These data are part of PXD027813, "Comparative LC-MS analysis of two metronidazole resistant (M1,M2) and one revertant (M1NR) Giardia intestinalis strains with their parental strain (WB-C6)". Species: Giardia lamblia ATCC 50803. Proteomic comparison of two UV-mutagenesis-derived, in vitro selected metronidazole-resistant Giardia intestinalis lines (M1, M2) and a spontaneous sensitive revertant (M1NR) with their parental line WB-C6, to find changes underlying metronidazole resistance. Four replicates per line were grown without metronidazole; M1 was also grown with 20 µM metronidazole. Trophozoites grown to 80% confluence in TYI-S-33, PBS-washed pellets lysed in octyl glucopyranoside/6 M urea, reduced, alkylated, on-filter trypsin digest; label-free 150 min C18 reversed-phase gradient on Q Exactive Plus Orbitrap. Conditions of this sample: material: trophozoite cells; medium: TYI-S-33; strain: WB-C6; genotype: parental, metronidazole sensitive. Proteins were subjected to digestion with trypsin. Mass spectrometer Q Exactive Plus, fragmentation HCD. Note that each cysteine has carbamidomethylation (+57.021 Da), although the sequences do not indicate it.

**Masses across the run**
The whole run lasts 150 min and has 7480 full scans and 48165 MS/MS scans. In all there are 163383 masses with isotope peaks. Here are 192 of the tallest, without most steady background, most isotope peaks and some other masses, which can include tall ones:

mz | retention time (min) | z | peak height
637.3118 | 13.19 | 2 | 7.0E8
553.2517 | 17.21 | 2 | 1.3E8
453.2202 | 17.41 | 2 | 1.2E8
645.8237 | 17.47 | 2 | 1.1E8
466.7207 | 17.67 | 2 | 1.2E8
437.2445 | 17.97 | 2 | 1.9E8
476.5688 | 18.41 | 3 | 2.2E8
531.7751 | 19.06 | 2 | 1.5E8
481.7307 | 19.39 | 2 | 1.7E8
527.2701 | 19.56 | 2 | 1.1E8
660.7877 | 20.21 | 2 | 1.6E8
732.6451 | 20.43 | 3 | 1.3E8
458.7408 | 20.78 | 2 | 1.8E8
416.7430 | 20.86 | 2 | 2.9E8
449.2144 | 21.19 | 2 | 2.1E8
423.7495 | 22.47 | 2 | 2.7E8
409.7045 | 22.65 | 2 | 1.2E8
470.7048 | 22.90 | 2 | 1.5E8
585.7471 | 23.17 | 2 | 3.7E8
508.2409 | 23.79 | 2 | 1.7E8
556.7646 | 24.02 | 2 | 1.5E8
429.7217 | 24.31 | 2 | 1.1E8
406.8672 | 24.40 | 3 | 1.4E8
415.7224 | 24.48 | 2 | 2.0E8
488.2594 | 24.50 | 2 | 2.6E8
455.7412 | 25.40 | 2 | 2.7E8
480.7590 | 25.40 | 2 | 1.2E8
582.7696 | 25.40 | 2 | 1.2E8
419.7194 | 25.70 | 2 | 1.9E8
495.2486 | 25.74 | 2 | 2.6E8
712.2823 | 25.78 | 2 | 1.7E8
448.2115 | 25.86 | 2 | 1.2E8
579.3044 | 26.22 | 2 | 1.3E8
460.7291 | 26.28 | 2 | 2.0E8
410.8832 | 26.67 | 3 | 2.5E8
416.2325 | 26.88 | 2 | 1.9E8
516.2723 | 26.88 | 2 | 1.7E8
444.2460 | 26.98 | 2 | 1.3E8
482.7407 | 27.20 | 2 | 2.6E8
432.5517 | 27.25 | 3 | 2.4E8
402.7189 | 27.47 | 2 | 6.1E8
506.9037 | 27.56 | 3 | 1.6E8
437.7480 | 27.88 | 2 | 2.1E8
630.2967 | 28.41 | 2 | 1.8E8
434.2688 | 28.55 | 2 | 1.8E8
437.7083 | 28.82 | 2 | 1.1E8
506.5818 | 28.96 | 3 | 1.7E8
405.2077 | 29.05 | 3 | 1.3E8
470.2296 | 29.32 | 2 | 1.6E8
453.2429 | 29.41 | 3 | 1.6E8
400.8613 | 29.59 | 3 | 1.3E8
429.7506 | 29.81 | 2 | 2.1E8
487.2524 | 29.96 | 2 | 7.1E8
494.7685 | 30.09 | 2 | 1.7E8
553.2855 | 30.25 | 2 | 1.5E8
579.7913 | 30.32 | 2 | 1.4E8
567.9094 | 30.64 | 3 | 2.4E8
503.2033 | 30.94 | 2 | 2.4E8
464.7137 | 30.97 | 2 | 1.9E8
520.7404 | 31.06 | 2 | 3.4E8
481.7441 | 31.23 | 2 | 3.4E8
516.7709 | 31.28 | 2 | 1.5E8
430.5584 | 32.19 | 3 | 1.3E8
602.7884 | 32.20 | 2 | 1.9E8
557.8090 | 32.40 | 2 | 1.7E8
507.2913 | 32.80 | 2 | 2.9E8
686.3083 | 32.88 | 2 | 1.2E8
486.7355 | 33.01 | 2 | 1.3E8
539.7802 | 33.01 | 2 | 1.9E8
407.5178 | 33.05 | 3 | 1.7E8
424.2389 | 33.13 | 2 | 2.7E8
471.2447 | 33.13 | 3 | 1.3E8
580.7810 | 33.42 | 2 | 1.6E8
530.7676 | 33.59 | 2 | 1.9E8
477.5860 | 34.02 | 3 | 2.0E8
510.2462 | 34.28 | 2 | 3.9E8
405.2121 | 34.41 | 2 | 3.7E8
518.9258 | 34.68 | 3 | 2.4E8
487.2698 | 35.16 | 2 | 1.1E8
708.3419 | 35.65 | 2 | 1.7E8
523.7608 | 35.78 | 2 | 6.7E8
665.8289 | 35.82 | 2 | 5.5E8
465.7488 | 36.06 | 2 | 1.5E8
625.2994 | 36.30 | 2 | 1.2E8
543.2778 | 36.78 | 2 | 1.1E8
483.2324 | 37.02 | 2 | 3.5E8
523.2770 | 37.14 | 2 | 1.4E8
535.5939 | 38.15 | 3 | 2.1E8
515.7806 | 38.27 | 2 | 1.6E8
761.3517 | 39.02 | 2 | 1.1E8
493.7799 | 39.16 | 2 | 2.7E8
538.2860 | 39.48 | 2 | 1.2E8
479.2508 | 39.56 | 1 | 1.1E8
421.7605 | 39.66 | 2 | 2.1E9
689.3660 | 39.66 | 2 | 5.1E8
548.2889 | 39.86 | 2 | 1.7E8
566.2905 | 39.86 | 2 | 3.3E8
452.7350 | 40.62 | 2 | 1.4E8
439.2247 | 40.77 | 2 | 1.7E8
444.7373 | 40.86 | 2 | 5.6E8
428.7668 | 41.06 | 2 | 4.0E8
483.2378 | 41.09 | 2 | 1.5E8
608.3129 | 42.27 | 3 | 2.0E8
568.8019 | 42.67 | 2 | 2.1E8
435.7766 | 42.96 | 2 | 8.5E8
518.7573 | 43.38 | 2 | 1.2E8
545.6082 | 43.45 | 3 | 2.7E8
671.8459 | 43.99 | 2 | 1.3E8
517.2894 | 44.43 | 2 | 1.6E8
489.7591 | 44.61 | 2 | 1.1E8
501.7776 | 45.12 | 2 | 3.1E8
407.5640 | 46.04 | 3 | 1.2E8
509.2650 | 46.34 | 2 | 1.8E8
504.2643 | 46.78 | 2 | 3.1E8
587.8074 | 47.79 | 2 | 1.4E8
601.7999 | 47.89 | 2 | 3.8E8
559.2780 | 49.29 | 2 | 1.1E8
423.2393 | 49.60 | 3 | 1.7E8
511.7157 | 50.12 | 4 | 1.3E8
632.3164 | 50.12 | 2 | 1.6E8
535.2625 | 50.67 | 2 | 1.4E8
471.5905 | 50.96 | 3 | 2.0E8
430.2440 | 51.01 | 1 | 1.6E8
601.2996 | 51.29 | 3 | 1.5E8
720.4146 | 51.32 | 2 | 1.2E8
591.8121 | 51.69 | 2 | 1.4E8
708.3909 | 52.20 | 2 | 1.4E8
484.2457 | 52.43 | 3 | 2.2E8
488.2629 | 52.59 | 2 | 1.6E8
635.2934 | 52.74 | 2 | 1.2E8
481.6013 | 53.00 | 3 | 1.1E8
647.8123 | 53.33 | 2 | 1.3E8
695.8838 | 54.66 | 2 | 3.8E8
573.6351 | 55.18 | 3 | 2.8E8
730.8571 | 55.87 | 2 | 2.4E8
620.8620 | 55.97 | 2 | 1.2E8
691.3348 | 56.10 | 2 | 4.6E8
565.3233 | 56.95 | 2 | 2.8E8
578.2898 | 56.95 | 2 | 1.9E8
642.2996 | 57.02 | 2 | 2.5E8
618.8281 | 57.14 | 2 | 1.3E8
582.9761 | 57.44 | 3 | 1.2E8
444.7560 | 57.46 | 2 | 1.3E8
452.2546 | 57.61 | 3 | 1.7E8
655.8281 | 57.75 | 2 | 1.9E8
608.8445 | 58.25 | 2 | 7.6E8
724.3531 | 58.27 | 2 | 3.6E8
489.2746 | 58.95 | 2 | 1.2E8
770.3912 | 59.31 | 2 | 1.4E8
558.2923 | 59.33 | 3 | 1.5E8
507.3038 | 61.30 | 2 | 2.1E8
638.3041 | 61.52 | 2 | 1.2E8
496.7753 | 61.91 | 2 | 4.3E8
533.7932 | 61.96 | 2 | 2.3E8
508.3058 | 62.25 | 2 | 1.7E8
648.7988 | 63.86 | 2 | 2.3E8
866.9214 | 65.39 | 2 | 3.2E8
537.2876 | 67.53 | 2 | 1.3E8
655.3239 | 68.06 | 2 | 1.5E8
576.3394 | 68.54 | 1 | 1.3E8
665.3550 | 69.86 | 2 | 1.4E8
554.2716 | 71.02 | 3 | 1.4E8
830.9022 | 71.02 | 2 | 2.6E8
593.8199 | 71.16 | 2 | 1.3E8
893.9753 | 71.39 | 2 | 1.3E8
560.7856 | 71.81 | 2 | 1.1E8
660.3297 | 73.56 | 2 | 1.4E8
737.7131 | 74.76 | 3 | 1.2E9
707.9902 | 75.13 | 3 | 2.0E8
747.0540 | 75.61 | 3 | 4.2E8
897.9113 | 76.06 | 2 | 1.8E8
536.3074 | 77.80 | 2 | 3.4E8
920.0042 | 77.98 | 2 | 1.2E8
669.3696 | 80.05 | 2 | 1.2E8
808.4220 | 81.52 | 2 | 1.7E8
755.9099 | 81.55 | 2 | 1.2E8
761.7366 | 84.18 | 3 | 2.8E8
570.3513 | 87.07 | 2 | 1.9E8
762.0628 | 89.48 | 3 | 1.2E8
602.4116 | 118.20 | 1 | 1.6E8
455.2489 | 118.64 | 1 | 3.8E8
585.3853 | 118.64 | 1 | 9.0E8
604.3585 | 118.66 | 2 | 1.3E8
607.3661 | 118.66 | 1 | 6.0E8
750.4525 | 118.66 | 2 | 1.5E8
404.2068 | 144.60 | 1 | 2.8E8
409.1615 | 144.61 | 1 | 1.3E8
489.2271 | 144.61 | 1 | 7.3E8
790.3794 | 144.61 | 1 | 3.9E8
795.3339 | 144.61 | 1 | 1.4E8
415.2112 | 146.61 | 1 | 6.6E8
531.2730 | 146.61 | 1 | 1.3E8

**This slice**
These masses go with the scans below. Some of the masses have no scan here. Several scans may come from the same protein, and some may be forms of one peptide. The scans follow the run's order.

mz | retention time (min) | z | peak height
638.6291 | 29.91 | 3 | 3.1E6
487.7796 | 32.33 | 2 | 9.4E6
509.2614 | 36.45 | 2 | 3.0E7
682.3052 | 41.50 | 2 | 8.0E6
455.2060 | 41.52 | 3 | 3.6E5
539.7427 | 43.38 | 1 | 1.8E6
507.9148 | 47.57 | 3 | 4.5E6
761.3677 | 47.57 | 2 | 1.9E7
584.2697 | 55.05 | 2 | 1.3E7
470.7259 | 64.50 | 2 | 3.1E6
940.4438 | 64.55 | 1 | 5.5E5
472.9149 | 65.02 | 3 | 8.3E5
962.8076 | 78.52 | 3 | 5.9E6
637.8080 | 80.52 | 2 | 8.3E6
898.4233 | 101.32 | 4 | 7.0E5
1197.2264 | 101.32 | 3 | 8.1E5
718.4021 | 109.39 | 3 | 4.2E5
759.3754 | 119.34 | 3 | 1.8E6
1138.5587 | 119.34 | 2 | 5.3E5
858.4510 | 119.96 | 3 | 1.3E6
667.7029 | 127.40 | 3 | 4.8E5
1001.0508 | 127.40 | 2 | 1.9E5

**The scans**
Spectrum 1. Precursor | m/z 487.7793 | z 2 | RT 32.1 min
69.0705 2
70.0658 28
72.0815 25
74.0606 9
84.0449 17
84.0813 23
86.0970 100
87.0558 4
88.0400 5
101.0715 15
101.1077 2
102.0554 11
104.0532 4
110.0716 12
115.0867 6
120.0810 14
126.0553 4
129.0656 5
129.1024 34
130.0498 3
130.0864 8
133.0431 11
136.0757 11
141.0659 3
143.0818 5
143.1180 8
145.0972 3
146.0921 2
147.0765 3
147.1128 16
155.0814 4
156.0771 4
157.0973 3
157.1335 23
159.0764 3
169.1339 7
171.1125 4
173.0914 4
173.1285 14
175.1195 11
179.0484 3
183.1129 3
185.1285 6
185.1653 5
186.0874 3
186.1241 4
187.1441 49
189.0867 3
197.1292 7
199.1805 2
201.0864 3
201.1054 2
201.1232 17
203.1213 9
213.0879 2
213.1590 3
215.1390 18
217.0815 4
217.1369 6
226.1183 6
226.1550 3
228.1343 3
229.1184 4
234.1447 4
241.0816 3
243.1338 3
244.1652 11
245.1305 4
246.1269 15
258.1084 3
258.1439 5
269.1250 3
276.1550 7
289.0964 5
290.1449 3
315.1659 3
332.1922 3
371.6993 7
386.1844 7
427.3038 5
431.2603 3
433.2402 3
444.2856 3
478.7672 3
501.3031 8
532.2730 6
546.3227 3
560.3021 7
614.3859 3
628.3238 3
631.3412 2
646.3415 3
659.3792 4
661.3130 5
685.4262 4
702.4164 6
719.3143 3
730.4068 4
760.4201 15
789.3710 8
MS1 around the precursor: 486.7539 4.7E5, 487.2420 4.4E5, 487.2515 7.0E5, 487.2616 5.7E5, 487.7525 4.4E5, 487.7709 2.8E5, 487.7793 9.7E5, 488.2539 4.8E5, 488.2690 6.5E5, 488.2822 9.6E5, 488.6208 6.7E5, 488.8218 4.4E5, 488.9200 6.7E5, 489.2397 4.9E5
Ion assignments: y1 147.1128; y3 332.1922; y4 431.2603; y5 560.3021; y6 659.3792; y7 760.4201; b2 215.1390; y1-H2O 129.1024; y1-NH3 130.0864; y2-H2O 186.1241; y3-NH3 315.1659; b2-H2O 197.1292; a1 74.0606; a2 187.1441; immonium V 72.0815; immonium E-H2O 84.0449; immonium K-NH3 84.0813; immonium L/I 86.0970; immonium Q 101.0715; immonium K 101.1077; immonium E 102.0554
Putative peptide: TLTVEVQGK (almost certain)

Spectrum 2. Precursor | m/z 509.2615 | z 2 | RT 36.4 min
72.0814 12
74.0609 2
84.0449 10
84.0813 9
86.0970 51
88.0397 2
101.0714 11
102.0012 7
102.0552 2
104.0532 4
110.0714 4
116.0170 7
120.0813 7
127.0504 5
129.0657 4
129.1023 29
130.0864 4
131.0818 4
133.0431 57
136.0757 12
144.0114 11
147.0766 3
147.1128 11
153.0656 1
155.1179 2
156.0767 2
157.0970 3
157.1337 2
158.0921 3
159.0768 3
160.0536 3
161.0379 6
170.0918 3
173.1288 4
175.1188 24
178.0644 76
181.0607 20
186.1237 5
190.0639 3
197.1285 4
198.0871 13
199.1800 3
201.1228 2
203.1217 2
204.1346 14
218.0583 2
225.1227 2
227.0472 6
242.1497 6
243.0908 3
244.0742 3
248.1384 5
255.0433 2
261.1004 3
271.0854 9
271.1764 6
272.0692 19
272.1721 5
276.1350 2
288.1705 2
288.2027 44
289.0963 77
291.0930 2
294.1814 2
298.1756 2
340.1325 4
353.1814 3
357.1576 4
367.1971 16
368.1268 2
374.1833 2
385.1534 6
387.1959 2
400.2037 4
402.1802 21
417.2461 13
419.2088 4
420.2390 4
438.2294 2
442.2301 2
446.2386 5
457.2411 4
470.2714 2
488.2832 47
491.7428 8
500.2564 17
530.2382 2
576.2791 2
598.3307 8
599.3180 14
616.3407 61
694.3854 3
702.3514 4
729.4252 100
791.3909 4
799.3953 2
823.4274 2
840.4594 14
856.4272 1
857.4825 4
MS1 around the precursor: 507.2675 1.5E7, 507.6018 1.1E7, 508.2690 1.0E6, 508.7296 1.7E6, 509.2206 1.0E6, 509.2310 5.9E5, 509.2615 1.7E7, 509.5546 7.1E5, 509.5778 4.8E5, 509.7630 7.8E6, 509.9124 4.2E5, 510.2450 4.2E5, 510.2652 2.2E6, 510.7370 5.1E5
Ion assignments: y1 175.1188; y2 288.2027; y3 417.2461; y4 488.2832; y5 616.3407; y6 729.4252; y7 857.4825; b2 289.0963; b3 402.1802; b4 530.2382; y1-NH3 158.0921; y2-NH3 271.1764; y4-H2O 470.2714; y5-H2O 598.3307; y5-NH3 599.3180; y7-NH3 840.4594; y7-H2O++ 420.2390; b2-H2O 271.0854; b2-NH3 272.0692; b3-NH3 385.1534; a1 133.0431; a2 261.1004; a3 374.1833; parent-H2O++ 500.2564; QL internal 242.1497; LQAE internal 442.2301; immonium E-H2O 84.0449; immonium L/I 86.0970; immonium Q 101.0714; immonium E 102.0552
Putative peptide: CQLQAELR (almost certain)

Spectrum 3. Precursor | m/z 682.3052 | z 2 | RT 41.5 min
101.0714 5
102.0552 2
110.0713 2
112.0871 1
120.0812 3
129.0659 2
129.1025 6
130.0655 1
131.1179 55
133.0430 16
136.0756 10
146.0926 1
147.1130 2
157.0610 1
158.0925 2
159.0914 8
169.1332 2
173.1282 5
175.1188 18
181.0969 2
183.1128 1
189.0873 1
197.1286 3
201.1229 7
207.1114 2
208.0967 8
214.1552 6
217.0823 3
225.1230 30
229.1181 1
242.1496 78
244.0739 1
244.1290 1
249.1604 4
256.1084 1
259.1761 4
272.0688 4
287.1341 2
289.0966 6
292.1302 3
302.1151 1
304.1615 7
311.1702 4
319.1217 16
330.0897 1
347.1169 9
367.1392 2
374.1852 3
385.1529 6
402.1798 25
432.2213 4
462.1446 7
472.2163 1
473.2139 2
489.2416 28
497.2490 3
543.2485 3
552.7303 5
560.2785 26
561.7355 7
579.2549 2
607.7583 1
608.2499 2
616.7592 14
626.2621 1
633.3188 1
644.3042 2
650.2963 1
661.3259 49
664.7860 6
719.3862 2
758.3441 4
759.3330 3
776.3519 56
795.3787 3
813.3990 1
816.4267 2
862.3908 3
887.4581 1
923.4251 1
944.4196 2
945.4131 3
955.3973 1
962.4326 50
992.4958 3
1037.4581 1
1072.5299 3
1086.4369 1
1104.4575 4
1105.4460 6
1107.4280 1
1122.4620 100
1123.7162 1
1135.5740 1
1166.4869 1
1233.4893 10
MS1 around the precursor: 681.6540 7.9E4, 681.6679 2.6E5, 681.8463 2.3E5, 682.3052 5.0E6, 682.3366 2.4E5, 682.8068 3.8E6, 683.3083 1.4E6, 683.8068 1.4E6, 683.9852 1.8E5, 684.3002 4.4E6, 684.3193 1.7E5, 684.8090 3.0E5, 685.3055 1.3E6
Ion assignments: y1 175.1188; y2 304.1615; y3 432.2213; y4 489.2416; y5 560.2785; y6 661.3259; y7 776.3519; y8 962.4326; y9 1122.4620; y9++ 561.7355; b2 242.1496; b3 402.1798; y1-NH3 158.0925; y2-NH3 287.1341; y4-NH3 472.2163; y5-NH3 543.2485; y6-NH3 644.3042; y7-H2O 758.3441; y7-NH3 759.3330; y8-H2O 944.4196; y8-NH3 945.4131; y9-H2O 1104.4575; y9-NH3 1105.4460; y9-H2O++ 552.7303; y10-NH3 1233.4893; y10-H2O++ 616.7592; b2-NH3 225.1230; b3-NH3 385.1529; a2 214.1552; a3 374.1852; AG internal 129.0659; DT-CO internal 189.0873; DT internal 217.0823; QC internal 289.0966; WD internal 302.1151; CW-CO internal 319.1217; CW internal 347.1169; CWD internal 462.1446; immonium Q 101.0714; immonium E 102.0552; immonium R-NH3 112.0871; immonium C(cam) 133.0430; immonium W 159.0914
Putative peptide: LQCWDTAGQER (almost certain)

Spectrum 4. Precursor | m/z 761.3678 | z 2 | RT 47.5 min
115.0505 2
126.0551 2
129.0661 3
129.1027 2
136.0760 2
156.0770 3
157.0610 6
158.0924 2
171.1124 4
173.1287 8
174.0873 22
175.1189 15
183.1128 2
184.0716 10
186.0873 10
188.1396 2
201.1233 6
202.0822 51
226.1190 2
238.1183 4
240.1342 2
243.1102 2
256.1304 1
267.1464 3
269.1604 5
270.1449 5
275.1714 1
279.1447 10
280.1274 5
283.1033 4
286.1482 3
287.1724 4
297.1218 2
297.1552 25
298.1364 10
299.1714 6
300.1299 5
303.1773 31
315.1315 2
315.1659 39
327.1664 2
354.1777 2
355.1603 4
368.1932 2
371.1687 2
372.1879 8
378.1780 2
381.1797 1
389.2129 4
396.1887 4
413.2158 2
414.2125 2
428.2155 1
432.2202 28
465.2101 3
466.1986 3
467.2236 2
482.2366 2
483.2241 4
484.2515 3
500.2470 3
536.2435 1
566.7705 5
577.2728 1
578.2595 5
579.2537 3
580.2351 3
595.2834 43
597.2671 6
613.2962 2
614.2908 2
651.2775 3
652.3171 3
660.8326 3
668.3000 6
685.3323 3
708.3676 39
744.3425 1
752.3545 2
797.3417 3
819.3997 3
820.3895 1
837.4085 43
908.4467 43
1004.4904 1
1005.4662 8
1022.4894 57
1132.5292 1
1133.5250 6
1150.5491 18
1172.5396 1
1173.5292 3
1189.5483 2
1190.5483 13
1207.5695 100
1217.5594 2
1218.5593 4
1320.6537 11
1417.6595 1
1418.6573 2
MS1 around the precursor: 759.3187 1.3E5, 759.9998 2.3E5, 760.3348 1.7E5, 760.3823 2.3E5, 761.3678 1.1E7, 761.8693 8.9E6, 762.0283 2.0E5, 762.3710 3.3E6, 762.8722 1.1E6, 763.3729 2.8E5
Ion assignments: y1 175.1189; y2 303.1773; y3 432.2202; y4 595.2834; y5 708.3676; y6 837.4085; y7 908.4467; y8 1022.4894; y9 1150.5491; y10 1207.5695; y11 1320.6537; y11++ 660.8326; b2 202.0822; b3 315.1659; b4 372.1879; b5 500.2470; b6 614.2908; b7 685.3323; y1-NH3 158.0924; y2-NH3 286.1482; y3-H2O 414.2125; y4-H2O 577.2728; y4-NH3 578.2595; y6-H2O 819.3997; y6-NH3 820.3895; y8-NH3 1005.4662; y9-H2O 1132.5292; y9-NH3 1133.5250; y9-H2O++ 566.7705; y10-NH3 1190.5483; y11-NH3++ 652.3171; b2-H2O 184.0716; b3-H2O 297.1552; b3-NH3 298.1364; b4-H2O 354.1777; b4-NH3 355.1603; b5-H2O 482.2366; b5-NH3 483.2241; b6-NH3 597.2671; b7-NH3 668.3000; b8-NH3 797.3417; a2 174.0873; a3 287.1724; LG internal 171.1124; SL-CO internal 173.1287; SL-H2O internal 183.1128; GQ internal 186.0873; SL internal 201.1233; QN internal 243.1102; NAE-H2O internal 297.1218; LGQ internal 299.1714; GQN internal 300.1299; NAE internal 315.1315; GQNA internal 371.1687; LGQN internal 413.2158; NAEL internal 428.2155; immonium Y 136.0760
Putative peptide: NSLGQNAELYEQR (almost certain)

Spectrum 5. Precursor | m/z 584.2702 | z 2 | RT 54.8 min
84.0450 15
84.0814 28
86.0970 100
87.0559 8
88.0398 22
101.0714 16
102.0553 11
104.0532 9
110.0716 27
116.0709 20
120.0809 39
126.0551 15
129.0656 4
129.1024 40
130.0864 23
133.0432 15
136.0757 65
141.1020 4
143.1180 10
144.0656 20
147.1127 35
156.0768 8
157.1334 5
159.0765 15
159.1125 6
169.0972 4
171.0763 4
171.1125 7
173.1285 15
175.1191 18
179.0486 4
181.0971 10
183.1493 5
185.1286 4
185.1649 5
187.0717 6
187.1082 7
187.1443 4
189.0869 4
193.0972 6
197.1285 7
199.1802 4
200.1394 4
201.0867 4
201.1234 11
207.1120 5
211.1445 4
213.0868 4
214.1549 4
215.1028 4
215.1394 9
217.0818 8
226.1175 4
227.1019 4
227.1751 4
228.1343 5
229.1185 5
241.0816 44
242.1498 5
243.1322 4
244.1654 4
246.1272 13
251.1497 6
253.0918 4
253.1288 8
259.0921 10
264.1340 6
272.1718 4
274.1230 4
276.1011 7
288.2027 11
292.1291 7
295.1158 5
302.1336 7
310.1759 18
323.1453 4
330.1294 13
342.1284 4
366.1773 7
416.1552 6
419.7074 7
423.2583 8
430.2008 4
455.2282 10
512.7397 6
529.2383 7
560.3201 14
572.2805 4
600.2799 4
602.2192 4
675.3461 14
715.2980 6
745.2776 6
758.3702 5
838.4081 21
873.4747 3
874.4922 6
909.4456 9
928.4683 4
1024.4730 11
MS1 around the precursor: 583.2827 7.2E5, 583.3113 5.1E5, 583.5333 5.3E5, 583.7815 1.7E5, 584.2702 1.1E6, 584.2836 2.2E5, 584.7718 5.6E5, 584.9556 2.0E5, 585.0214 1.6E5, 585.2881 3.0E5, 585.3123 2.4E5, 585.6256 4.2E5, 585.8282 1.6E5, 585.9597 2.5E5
Ion assignments: y1 147.1127; y2 310.1759; y3 423.2583; y4 560.3201; y5 675.3461; y6 838.4081; y6++ 419.7074; y7 909.4456; y7++ 455.2282; y8 1024.4730; y8++ 512.7397; b1 144.0656; b2 259.0921; b3 330.1294; b6 745.2776; y1-H2O 129.1024; y1-NH3 130.0864; b2-H2O 241.0816; a1 116.0709; a3 302.1336; DA-CO internal 159.0765; DA internal 187.0717; HL internal 251.1497; DH internal 253.0918; DHL internal 366.1773; YDH internal 416.1552; YDHL internal 529.2383; immonium K-NH3 84.0814; immonium L/I 86.0970; immonium D 88.0398; immonium H 110.0716; immonium Y 136.0757
Putative peptide: (+42.01)-TDAYDHLYK (almost certain)

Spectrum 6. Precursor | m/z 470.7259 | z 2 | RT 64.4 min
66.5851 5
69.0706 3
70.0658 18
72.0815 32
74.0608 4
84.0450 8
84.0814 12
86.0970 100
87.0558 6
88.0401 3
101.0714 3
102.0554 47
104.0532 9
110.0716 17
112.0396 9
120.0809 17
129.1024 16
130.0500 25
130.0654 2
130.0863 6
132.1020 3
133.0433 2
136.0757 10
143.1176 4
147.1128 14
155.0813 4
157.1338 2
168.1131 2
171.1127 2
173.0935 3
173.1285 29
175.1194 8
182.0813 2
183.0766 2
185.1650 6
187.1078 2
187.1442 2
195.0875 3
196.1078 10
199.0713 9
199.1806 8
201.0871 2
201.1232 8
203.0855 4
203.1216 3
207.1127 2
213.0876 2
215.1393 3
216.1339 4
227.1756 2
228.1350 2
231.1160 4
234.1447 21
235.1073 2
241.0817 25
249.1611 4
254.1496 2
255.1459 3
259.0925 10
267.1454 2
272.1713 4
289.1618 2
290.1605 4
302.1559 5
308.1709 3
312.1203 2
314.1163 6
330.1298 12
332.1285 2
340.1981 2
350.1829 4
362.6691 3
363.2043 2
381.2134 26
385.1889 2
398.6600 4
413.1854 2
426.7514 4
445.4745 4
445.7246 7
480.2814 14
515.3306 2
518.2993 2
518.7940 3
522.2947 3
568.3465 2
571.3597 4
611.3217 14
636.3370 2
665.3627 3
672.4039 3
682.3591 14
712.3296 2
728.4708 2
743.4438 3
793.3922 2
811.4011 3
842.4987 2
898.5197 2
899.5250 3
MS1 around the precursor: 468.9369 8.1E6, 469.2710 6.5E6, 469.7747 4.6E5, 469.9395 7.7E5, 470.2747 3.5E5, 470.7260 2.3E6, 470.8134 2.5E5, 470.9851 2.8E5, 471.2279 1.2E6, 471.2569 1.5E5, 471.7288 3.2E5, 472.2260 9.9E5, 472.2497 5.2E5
Ion assignments: y1 147.1128; y2 234.1447; y3 381.2134; y4 480.2814; y5 611.3217; y6 682.3591; y7 811.4011; b1 130.0500; b2 259.0925; b3 330.1298; y1-H2O 129.1024; y1-NH3 130.0863; y2-H2O 216.1339; y3-H2O 363.2043; y7-H2O 793.3922; b2-H2O 241.0817; b3-H2O 312.1203; a1 102.0554; AMV internal 302.1559; EAM-H2O internal 314.1163; EAM internal 332.1285; immonium V 72.0815; immonium E-H2O 84.0450; immonium K-NH3 84.0814; immonium M 104.0532; immonium F 120.0809
Putative peptide: (+42.01)-SEAMVFSK (almost certain)

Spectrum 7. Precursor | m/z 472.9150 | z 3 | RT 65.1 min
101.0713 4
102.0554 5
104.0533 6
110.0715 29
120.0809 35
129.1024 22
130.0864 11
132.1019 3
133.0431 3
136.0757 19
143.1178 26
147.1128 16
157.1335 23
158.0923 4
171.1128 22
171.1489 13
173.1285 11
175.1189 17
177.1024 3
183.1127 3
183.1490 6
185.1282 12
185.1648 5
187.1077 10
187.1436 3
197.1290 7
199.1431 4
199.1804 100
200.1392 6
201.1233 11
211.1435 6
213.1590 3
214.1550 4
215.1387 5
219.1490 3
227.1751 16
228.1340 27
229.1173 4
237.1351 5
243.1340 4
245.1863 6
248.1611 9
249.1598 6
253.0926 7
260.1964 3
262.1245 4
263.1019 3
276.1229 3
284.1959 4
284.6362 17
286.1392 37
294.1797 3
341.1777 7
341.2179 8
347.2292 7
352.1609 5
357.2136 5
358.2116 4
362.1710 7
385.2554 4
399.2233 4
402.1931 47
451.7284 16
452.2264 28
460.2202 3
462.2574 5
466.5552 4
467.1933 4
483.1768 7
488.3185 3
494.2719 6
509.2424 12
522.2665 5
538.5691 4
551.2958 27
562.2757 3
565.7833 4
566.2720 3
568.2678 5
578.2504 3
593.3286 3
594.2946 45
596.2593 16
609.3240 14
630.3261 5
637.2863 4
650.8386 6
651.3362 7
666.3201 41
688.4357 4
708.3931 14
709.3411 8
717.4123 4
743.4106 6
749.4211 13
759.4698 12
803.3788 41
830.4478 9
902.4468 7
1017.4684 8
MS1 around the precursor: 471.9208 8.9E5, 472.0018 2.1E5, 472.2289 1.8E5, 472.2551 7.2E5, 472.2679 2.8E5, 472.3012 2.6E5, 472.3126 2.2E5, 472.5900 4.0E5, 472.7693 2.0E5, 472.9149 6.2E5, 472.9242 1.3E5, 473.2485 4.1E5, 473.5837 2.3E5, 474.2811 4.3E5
Ion assignments: y1 147.1128; y2 248.1611; y3 347.2292; y4 462.2574; y5 609.3240; y6 708.3931; b5 483.1768; b6 596.2593; b7 709.3411; y1-H2O 129.1024; y1-NH3 130.0864; b6-H2O 578.2504; a2 101.0713; a6 568.2678; immonium H 110.0715; immonium F 120.0809; immonium C(cam) 133.0431
Putative peptide: GAHGCLLVFDVTK (almost certain)

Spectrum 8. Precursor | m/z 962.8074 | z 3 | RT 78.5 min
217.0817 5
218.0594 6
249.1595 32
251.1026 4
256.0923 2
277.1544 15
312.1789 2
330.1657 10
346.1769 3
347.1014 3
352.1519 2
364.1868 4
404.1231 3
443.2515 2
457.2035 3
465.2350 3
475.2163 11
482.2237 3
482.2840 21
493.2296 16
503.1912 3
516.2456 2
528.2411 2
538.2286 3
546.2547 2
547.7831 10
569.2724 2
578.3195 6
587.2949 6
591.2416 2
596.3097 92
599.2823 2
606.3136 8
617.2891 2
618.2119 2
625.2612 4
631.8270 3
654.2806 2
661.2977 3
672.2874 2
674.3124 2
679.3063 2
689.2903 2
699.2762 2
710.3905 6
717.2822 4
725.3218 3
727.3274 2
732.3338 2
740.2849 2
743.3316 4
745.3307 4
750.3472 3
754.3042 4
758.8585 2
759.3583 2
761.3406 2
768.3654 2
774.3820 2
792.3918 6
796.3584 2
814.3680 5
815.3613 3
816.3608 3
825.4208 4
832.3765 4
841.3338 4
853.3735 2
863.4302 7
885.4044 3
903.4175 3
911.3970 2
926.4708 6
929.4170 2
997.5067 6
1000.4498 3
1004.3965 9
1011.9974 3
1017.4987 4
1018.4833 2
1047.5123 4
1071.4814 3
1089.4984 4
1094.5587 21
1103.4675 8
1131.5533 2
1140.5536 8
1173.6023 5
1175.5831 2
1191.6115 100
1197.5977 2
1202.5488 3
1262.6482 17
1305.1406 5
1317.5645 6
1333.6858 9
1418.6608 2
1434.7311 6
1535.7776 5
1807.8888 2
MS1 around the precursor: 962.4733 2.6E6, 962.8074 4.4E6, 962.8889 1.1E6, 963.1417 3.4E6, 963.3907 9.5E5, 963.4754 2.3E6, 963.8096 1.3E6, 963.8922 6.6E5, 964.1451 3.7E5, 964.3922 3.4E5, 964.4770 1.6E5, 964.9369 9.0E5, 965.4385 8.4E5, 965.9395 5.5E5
Ion assignments: y2 312.1789; y4 482.2840; y6 710.3905; y7 825.4208; y8 926.4708; y9 997.5067; y10 1094.5587; y10++ 547.7831; y11 1191.6115; y11++ 596.3097; y12 1262.6482; y12++ 631.8270; y13 1333.6858; y14 1434.7311; y15 1535.7776; y18 1807.8888; y20++ 1011.9974; y21++ 1047.5123; y22++ 1140.5536; y25++ 1305.1406; b2 277.1544; b3 364.1868; b4 493.2296; b5 606.3136; b6 792.3918; b7 863.4302; y11-H2O 1173.6023; y22-H2O++ 1131.5533; b3-H2O 346.1769; b4-H2O 475.2163; b6-H2O 774.3820; a2 249.1595; a4 465.2350; a5 578.3195; SE internal 217.0817; ISE internal 330.1657; ISEI internal 443.2515; PPATD internal 482.2237; SEIW internal 516.2456
Putative peptide: YISEIWASQSGQTTAAPPATDIDGLHR picked at isotope +1 (almost certain)

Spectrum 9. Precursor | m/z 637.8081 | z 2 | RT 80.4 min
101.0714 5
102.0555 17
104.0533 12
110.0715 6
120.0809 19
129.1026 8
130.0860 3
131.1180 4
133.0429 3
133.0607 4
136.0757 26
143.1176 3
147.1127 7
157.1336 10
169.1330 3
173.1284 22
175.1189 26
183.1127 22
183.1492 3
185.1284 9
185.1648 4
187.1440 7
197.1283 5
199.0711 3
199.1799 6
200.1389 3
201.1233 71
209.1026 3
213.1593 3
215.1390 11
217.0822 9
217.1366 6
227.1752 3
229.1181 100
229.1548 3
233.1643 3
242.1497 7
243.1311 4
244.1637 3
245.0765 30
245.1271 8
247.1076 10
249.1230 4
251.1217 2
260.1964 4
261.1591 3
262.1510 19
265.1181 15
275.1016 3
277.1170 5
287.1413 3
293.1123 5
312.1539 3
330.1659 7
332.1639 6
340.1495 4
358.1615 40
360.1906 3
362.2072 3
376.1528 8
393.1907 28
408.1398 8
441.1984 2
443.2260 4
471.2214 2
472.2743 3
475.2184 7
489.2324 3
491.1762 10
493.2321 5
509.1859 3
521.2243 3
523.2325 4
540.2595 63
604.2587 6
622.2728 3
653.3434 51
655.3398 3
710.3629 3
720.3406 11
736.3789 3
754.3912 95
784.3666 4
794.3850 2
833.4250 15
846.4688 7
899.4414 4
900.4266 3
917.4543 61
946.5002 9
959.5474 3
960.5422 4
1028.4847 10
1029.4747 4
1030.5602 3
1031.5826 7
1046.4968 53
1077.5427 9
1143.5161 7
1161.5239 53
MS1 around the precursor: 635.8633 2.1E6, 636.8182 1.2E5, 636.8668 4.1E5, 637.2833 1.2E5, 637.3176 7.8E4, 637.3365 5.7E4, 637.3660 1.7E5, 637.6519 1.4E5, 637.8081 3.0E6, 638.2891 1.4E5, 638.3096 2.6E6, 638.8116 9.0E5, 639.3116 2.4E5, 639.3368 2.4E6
Ion assignments: y1 175.1189; y2 262.1510; y3 393.1907; y4 540.2595; y5 653.3434; y6 754.3912; y7 917.4543; y8 1046.4968; y9 1161.5239; b2 229.1181; b3 358.1615; b4 521.2243; b5 622.2728; y2-NH3 245.1271; y4-NH3 523.2325; y6-H2O 736.3789; y7-H2O 899.4414; y7-NH3 900.4266; y8-H2O 1028.4847; y8-NH3 1029.4747; y9-H2O 1143.5161; b3-H2O 340.1495; b5-H2O 604.2587; a2 201.1233; a3 330.1659; a4 493.2321; TL-CO internal 187.1440; TL-H2O internal 197.1283; TL internal 215.1390; DE-CO internal 217.0822; LF-CO internal 233.1643; DE internal 245.0765; YT-H2O internal 247.1076; LF internal 261.1591; YT internal 265.1181; EY-H2O internal 275.1016; EY internal 293.1123; TLF internal 362.2072; DEY internal 408.1398; DEYT internal 509.1859; immonium E 102.0555; immonium M 104.0533; immonium F 120.0809; immonium Y 136.0757
Putative peptide: IDEYTLFMSR (almost certain)

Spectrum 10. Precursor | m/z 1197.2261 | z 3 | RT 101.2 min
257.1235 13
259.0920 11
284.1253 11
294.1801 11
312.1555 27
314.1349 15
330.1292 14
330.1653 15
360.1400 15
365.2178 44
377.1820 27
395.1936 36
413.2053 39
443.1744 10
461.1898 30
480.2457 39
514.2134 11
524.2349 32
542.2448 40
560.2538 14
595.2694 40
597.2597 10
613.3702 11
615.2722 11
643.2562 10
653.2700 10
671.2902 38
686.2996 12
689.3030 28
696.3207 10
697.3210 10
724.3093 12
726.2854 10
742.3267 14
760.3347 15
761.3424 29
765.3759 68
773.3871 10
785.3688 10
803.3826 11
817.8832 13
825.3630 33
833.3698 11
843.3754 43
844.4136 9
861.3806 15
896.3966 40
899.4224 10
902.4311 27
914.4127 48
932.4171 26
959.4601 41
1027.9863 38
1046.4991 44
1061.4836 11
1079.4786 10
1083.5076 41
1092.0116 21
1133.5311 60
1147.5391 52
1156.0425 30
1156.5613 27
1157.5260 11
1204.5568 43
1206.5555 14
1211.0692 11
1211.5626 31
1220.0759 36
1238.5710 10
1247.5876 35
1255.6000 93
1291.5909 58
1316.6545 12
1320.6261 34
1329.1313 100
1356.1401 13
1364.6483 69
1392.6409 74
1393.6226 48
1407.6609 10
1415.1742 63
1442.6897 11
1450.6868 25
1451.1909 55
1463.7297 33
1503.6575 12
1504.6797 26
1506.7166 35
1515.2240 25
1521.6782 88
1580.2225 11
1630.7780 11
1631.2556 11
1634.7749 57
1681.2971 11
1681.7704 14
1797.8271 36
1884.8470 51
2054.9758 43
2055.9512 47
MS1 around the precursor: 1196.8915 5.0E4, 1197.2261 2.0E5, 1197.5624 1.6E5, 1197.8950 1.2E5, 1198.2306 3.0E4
Ion assignments: y2 294.1801; y3 365.2178; y4 480.2457; y5 595.2694; y7 765.3759; y8 902.4311; y9 959.4601; y10 1046.4991; y11 1133.5311; y12 1204.5568; y13 1291.5909; y14 1392.6409; y15 1521.6782; y15++ 761.3424; y16 1634.7749; y16++ 817.8832; y17 1797.8271; y17++ 899.4224; y18 1884.8470; y20 2054.9758; y20++ 1027.9863; y21++ 1092.0116; y22++ 1156.0425; y23++ 1220.0759; y24++ 1255.6000; y25++ 1329.1313; y26++ 1364.6483; y27++ 1415.1742; y28++ 1450.6868; y29++ 1515.2240; b3 330.1653; b5 560.2538; b6 689.3030; b7 760.3347; b8 861.3806; b9 932.4171; b10 1079.4786; y15-H2O 1503.6575; y15-NH3 1504.6797; y21-NH3++ 1083.5076; y22-NH3++ 1147.5391; y23-H2O++ 1211.0692; y23-NH3++ 1211.5626; y25-NH3++ 1320.6261; y26-NH3++ 1356.1401; y29-NH3++ 1506.7166; b3-H2O 312.1555; b4-H2O 413.2053; b5-H2O 542.2448; b6-H2O 671.2902; b7-H2O 742.3267; b8-H2O 843.3754; b9-H2O 914.4127; b10-H2O 1061.4836; QQ internal 257.1235; EE internal 259.0920; EEA internal 330.1292; TEE internal 360.1400; TTEE internal 461.1898; y28++ M+1 1451.1909
Putative peptide: EVTTEEATAFAQQQGLSYIETSASSGHGIDDAFK picked at isotope +1 (almost certain)

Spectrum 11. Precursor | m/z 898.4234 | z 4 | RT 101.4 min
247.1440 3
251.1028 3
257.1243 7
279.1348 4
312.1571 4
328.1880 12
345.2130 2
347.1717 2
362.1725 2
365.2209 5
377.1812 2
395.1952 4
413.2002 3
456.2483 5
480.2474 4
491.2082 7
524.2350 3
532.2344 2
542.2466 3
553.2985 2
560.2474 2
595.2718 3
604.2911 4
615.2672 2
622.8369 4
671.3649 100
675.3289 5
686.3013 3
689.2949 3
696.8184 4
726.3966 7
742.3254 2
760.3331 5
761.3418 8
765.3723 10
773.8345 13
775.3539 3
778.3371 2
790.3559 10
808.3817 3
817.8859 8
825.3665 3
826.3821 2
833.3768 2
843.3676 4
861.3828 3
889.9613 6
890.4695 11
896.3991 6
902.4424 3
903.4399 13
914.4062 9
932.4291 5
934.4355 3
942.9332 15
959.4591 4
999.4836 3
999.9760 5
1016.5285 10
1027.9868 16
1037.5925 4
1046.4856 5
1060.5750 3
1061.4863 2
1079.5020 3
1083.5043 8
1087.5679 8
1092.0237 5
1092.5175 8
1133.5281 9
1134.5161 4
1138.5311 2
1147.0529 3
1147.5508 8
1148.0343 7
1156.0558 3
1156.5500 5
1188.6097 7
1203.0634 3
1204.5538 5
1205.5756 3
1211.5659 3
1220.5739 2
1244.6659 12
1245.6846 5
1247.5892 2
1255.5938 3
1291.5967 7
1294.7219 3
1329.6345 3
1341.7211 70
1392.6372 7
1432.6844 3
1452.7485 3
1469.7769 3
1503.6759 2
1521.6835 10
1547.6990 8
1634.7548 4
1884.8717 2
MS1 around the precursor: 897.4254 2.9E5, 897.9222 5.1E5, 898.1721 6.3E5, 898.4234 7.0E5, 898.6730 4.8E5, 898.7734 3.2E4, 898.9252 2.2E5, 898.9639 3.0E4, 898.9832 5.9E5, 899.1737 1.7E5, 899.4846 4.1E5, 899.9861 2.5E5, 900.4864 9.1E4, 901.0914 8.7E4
Ion assignments: y3 365.2209; y4 480.2474; y5 595.2718; y7 765.3723; y8 902.4424; y9 959.4591; y10 1046.4856; y11 1133.5281; y12 1204.5538; y13 1291.5967; y14 1392.6372; y14++ 696.8184; y15 1521.6835; y15++ 761.3418; y16 1634.7548; y16++ 817.8859; y18 1884.8717; y18++ 942.9332; y19++ 999.4836; y20++ 1027.9868; y21++ 1092.0237; y22++ 1156.0558; y24++ 1255.5938; b5 560.2474; b6 689.2949; b7 760.3331; b8 861.3828; b9 932.4291; b10 1079.5020; y15-H2O 1503.6759; y18-NH3++ 934.4355; y21-NH3++ 1083.5043; y22-H2O++ 1147.0529; y22-NH3++ 1147.5508; y23-NH3++ 1211.5659; b3-H2O 312.1571; b4-H2O 413.2002; b5-H2O 542.2466; b7-H2O 742.3254; b8-H2O 843.3676; b9-H2O 914.4062; b10-H2O 1061.4863; FAQ internal 347.1717; y8 M+1 903.4399; y21++ M+1 1092.5175; y22++ M+1 1156.5500
Putative peptide: EVTTEEATAFAQQQGLSYIETSASSGHGIDDAFK picked at isotope +2 (almost certain)

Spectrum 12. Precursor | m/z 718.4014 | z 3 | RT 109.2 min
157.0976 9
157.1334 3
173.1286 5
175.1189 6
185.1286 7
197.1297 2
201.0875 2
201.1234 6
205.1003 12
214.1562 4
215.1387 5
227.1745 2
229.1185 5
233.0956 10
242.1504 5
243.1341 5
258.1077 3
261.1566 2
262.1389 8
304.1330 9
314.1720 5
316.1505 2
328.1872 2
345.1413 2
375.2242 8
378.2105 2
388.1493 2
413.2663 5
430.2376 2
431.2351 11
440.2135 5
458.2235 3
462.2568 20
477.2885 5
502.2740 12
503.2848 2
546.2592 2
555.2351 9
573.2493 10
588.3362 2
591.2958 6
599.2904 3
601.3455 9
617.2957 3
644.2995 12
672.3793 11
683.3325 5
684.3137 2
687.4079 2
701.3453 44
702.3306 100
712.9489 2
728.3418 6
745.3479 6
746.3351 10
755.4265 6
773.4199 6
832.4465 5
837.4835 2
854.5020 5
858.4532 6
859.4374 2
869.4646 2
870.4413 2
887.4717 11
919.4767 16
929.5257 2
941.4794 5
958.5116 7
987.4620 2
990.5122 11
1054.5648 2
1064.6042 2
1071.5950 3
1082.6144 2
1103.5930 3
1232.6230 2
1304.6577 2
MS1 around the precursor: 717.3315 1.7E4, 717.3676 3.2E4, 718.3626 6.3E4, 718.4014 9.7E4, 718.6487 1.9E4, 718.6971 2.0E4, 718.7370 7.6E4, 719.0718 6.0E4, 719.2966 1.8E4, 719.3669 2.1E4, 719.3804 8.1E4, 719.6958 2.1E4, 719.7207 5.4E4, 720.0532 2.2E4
Ion assignments: y1 175.1189; y4 431.2351; y5 502.2740; y6 601.3455; y7 672.3793; y8 773.4199; y9 887.4717; y10 958.5116; y11 1071.5950; b2 242.1504; b7 755.4265; b8 854.5020; b10 1082.6144; y8-H2O++ 378.2105; y9-H2O 869.4646; y9-NH3 870.4413; y10-NH3 941.4794; y11-NH3 1054.5648; b8-NH3 837.4835; b10-H2O 1064.6042; a2 214.1562; ELA internal 314.1720; VVE internal 328.1872
Putative peptide: QLVTELAVVELANTAVAGAQR (almost certain)

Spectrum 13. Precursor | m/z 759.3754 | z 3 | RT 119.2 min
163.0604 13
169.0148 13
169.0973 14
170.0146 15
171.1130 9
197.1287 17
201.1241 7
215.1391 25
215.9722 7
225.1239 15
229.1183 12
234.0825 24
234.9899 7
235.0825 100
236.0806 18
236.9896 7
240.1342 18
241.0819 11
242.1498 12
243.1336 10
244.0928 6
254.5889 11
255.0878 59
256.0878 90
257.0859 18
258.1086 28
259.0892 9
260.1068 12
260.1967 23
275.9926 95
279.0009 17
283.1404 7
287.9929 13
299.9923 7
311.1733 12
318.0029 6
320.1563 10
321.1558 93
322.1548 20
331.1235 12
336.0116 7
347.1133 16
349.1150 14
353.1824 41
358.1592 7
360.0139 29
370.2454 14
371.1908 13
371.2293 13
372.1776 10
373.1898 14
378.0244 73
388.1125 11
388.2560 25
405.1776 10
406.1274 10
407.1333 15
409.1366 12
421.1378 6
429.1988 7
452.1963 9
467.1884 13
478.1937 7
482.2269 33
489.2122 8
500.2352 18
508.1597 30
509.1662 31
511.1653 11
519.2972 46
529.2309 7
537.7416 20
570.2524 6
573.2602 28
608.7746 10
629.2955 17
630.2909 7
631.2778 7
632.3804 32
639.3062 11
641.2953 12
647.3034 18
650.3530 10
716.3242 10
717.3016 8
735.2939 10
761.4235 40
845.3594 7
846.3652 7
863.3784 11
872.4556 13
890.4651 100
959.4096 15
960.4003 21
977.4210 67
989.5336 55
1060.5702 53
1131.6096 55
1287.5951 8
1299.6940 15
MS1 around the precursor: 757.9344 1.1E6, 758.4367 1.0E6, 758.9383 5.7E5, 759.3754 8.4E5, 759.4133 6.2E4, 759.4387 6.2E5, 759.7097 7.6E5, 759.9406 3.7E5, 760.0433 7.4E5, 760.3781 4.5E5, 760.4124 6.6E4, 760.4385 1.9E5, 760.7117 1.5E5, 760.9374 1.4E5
Ion assignments: y2 260.1967; y3 388.2560; y4 519.2972; y5 632.3804; y6 761.4235; y7 890.4651; y8 989.5336; y9 1060.5702; y10 1131.6096; y12 1299.6940; y12++ 650.3530; b2 243.1336; b3 371.1908; b4 500.2352; b5 647.3034; b7 863.3784; b8 977.4210; b12 1287.5951; y3-H2O 370.2454; y3-NH3 371.2293; y7-H2O 872.4556; b2-H2O 225.1239; b3-H2O 353.1824; b4-H2O 482.2269; b5-H2O 629.2955; b6-H2O 716.3242; b8-H2O 959.4096; b8-NH3 960.4003; a2 215.1391; PAA internal 240.1342; AAV internal 242.1498; NPA internal 283.1404; PAAA internal 311.1733; SEN internal 331.1235; VEE internal 358.1592; EEI internal 372.1776; IMQ internal 373.1898; QEF internal 405.1776; AVEE internal 429.1988; FSEN internal 478.1937
Putative peptide: ELQEFSENPAAAVEEIMQLK (almost certain)

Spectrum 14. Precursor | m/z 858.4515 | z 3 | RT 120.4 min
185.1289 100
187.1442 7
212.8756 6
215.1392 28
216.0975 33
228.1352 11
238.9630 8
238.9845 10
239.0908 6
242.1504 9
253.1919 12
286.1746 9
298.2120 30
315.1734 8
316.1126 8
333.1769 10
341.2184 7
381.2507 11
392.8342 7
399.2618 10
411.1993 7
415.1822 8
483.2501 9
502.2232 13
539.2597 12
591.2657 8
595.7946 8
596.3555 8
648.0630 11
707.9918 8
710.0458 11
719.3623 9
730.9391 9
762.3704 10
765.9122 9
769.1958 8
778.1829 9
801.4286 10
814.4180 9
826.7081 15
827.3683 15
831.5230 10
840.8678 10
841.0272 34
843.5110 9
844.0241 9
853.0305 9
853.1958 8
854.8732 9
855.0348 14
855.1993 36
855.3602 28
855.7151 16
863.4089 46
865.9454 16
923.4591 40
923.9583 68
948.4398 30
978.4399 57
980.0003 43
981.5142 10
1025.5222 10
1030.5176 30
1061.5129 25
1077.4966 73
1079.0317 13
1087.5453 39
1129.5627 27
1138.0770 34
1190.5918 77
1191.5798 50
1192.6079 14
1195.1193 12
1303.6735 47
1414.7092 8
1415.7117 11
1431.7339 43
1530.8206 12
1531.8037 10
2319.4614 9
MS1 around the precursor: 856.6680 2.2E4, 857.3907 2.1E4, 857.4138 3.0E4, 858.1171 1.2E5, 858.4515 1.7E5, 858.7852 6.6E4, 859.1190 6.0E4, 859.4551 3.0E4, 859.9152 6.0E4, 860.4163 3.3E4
Ion assignments: y3 333.1769; y5 591.2657; y6 719.3623; y8 863.4089; y9 978.4399; y10 1077.4966; y10++ 539.2597; y11 1190.5918; y11++ 595.7946; y12 1303.6735; y13 1431.7339; y14 1530.8206; y14++ 765.9122; y15++ 801.4286; y16++ 865.9454; y17++ 923.4591; y18++ 980.0003; y19++ 1030.5176; y20++ 1087.5453; y21++ 1138.0770; b2 185.1289; b3 298.2120; b4 399.2618; y13-NH3 1414.7092; y20-NH3++ 1079.0317; y21-NH3++ 1129.5627; b4-H2O 381.2507; b10-NH3 1025.5222; LT-CO internal 187.1442; LT internal 215.1392; TN internal 216.0975; VQ internal 228.1352; QI internal 242.1504; ALT internal 286.1746; DEA internal 316.1126; VQI internal 341.2184; DEAV internal 415.1822; y17++ M+1 923.9583; y13-NH3 M+1 1415.7117
Putative peptide: LALTNTLDEAVQILVDSGKEEADK picked at isotope +1 (almost certain)

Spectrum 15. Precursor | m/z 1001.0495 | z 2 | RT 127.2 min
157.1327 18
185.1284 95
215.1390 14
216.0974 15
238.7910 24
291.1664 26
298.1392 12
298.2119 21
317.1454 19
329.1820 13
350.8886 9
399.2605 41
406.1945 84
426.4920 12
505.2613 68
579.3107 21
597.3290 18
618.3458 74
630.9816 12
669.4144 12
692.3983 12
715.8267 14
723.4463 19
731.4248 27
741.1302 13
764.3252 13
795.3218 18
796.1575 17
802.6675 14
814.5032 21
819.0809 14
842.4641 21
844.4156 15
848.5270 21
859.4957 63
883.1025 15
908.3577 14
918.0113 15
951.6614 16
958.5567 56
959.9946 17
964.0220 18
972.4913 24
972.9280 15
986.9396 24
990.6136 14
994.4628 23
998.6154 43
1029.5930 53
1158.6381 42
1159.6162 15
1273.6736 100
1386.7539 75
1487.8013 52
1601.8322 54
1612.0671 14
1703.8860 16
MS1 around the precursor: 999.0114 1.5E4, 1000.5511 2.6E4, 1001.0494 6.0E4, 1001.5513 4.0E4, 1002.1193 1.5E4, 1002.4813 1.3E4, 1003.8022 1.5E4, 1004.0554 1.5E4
Ion assignments: y3 291.1664; y4 406.1945; y5 505.2613; y6 618.3458; y7 731.4248; y8 859.4957; y9 958.5567; y10 1029.5930; y11 1158.6381; y12 1273.6736; y13 1386.7539; y14 1487.8013; y15 1601.8322; b2 185.1284; b3 298.2119; b4 399.2605; b8 842.4641; b6-NH3 597.3290; a2 157.1327; LT internal 215.1390; TN internal 216.0974; TNT internal 317.1454; LTN internal 329.1820
Putative peptide: LALTNTLDEAVQILVDSGK picked at isotope +1 (almost certain)

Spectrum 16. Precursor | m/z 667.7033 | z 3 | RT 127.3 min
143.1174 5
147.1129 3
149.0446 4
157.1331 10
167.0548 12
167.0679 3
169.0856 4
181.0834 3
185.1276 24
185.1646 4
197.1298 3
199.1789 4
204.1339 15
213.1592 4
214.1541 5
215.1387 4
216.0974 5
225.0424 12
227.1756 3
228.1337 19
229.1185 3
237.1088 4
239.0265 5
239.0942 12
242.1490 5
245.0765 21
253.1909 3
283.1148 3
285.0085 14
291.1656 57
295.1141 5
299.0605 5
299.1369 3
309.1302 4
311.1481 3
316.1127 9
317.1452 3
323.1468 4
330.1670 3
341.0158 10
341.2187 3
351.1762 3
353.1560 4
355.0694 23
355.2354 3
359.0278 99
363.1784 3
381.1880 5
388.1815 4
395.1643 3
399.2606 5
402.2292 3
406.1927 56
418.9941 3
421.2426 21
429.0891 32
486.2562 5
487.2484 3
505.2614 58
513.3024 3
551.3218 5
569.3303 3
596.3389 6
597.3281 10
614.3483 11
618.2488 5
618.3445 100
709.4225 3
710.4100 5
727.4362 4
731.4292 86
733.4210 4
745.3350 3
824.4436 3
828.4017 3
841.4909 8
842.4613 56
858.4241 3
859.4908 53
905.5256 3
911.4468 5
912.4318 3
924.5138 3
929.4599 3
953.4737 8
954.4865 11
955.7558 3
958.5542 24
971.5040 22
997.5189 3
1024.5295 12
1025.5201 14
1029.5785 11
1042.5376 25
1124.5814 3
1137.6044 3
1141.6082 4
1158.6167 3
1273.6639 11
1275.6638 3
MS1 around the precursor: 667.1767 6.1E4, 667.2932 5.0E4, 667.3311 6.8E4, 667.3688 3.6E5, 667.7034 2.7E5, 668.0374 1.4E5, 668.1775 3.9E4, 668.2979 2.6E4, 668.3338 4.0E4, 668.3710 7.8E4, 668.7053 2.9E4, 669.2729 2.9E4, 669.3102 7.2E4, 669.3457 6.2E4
Ion assignments: y1 147.1129; y2 204.1339; y3 291.1656; y4 406.1927; y5 505.2614; y6 618.3445; y7 731.4292; y8 859.4908; y9 958.5542; y12 1273.6639; b2 185.1276; b4 399.2606; b5 513.3024; b6 614.3483; b7 727.4362; b8 842.4613; b9 971.5040; b10 1042.5376; b11 1141.6082; y4-H2O 388.1815; y5-H2O 487.2484; y8-H2O++ 421.2426; b6-H2O 596.3389; b6-NH3 597.3281; b7-H2O 709.4225; b7-NH3 710.4100; b8-H2O 824.4436; b10-H2O 1024.5295; b10-NH3 1025.5201; b11-NH3 1124.5814; a2 157.1331; LV-CO internal 185.1646; LT-H2O internal 197.1298; IL-CO internal 199.1789; LV internal 213.1592; QI-CO internal 214.1541; LT internal 215.1387; TN internal 216.0974; IL internal 227.1756; VQ internal 228.1337; LD internal 229.1185; QI internal 242.1490; DE internal 245.0765; TNT-H2O internal 299.1369; DEA internal 316.1127; TNT internal 317.1452; TLD internal 330.1670; VQI internal 341.2187; QIL internal 355.2354
Putative peptide: LALTNTLDEAVQILVDSGK picked at isotope +1 (almost certain)

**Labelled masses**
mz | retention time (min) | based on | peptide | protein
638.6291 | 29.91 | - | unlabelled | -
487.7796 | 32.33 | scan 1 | TLTVEVQGK | Rab11 (E2RU48)
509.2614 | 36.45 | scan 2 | CQLQAELR | GL50803_0016343
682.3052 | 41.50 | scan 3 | LQCWDTAGQER | Rab11 (E2RU48)
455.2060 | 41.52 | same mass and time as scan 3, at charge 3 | LQCWDTAGQER | Rab11 (E2RU48)
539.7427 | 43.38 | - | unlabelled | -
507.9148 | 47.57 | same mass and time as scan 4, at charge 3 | NSLGQNAELYEQR | GL50803_0016343
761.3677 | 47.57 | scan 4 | NSLGQNAELYEQR | GL50803_0016343
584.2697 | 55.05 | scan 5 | (+42.01)-TDAYDHLYK | Rab11 (E2RU48)
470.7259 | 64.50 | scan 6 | (+42.01)-SEAMVFSK | GL50803_0016343
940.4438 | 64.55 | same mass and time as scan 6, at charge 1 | (+42.01)-SEAMVFSK | GL50803_0016343
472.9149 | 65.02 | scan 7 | GAHGCLLVFDVTK | Rab11 (E2RU48)
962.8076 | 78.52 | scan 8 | YISEIWASQSGQTTAAPPATDIDGLHR picked at isotope +1 | GL50803_0016343
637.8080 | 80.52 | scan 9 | IDEYTLFMSR | GL50803_0016343
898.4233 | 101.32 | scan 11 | EVTTEEATAFAQQQGLSYIETSASSGHGIDDAFK picked at isotope +2 | Rab11 (E2RU48)
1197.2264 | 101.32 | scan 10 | EVTTEEATAFAQQQGLSYIETSASSGHGIDDAFK picked at isotope +1 | Rab11 (E2RU48)
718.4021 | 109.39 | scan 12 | QLVTELAVVELANTAVAGAQR | Rab11 (E2RU48)
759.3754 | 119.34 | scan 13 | ELQEFSENPAAAVEEIMQLK | GL50803_0016343
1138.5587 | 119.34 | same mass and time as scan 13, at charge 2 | ELQEFSENPAAAVEEIMQLK | GL50803_0016343
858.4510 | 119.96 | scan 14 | LALTNTLDEAVQILVDSGKEEADK picked at isotope +1 | GL50803_0016343
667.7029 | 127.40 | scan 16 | LALTNTLDEAVQILVDSGK picked at isotope +1 | GL50803_0016343
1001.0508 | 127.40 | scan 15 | LALTNTLDEAVQILVDSGK picked at isotope +1 | GL50803_0016343

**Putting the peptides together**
- Scans 1, 3, 5, 7, 10, 11 and 12: 6 peptides of Rab11 (GL50803_001695, E2RU48). These scans cover residues 2-10, 49-57, 63-73, 84-96 and 136-190 of its 216 residues.
- Scans 2, 4, 6, 8, 9, 13, 14, 15 and 16: 8 peptides of Median body protein (GL50803_0016343, A8BER9). These scans cover residues 2-19, 48-71, 83-109 and 116-156 of its 857 residues.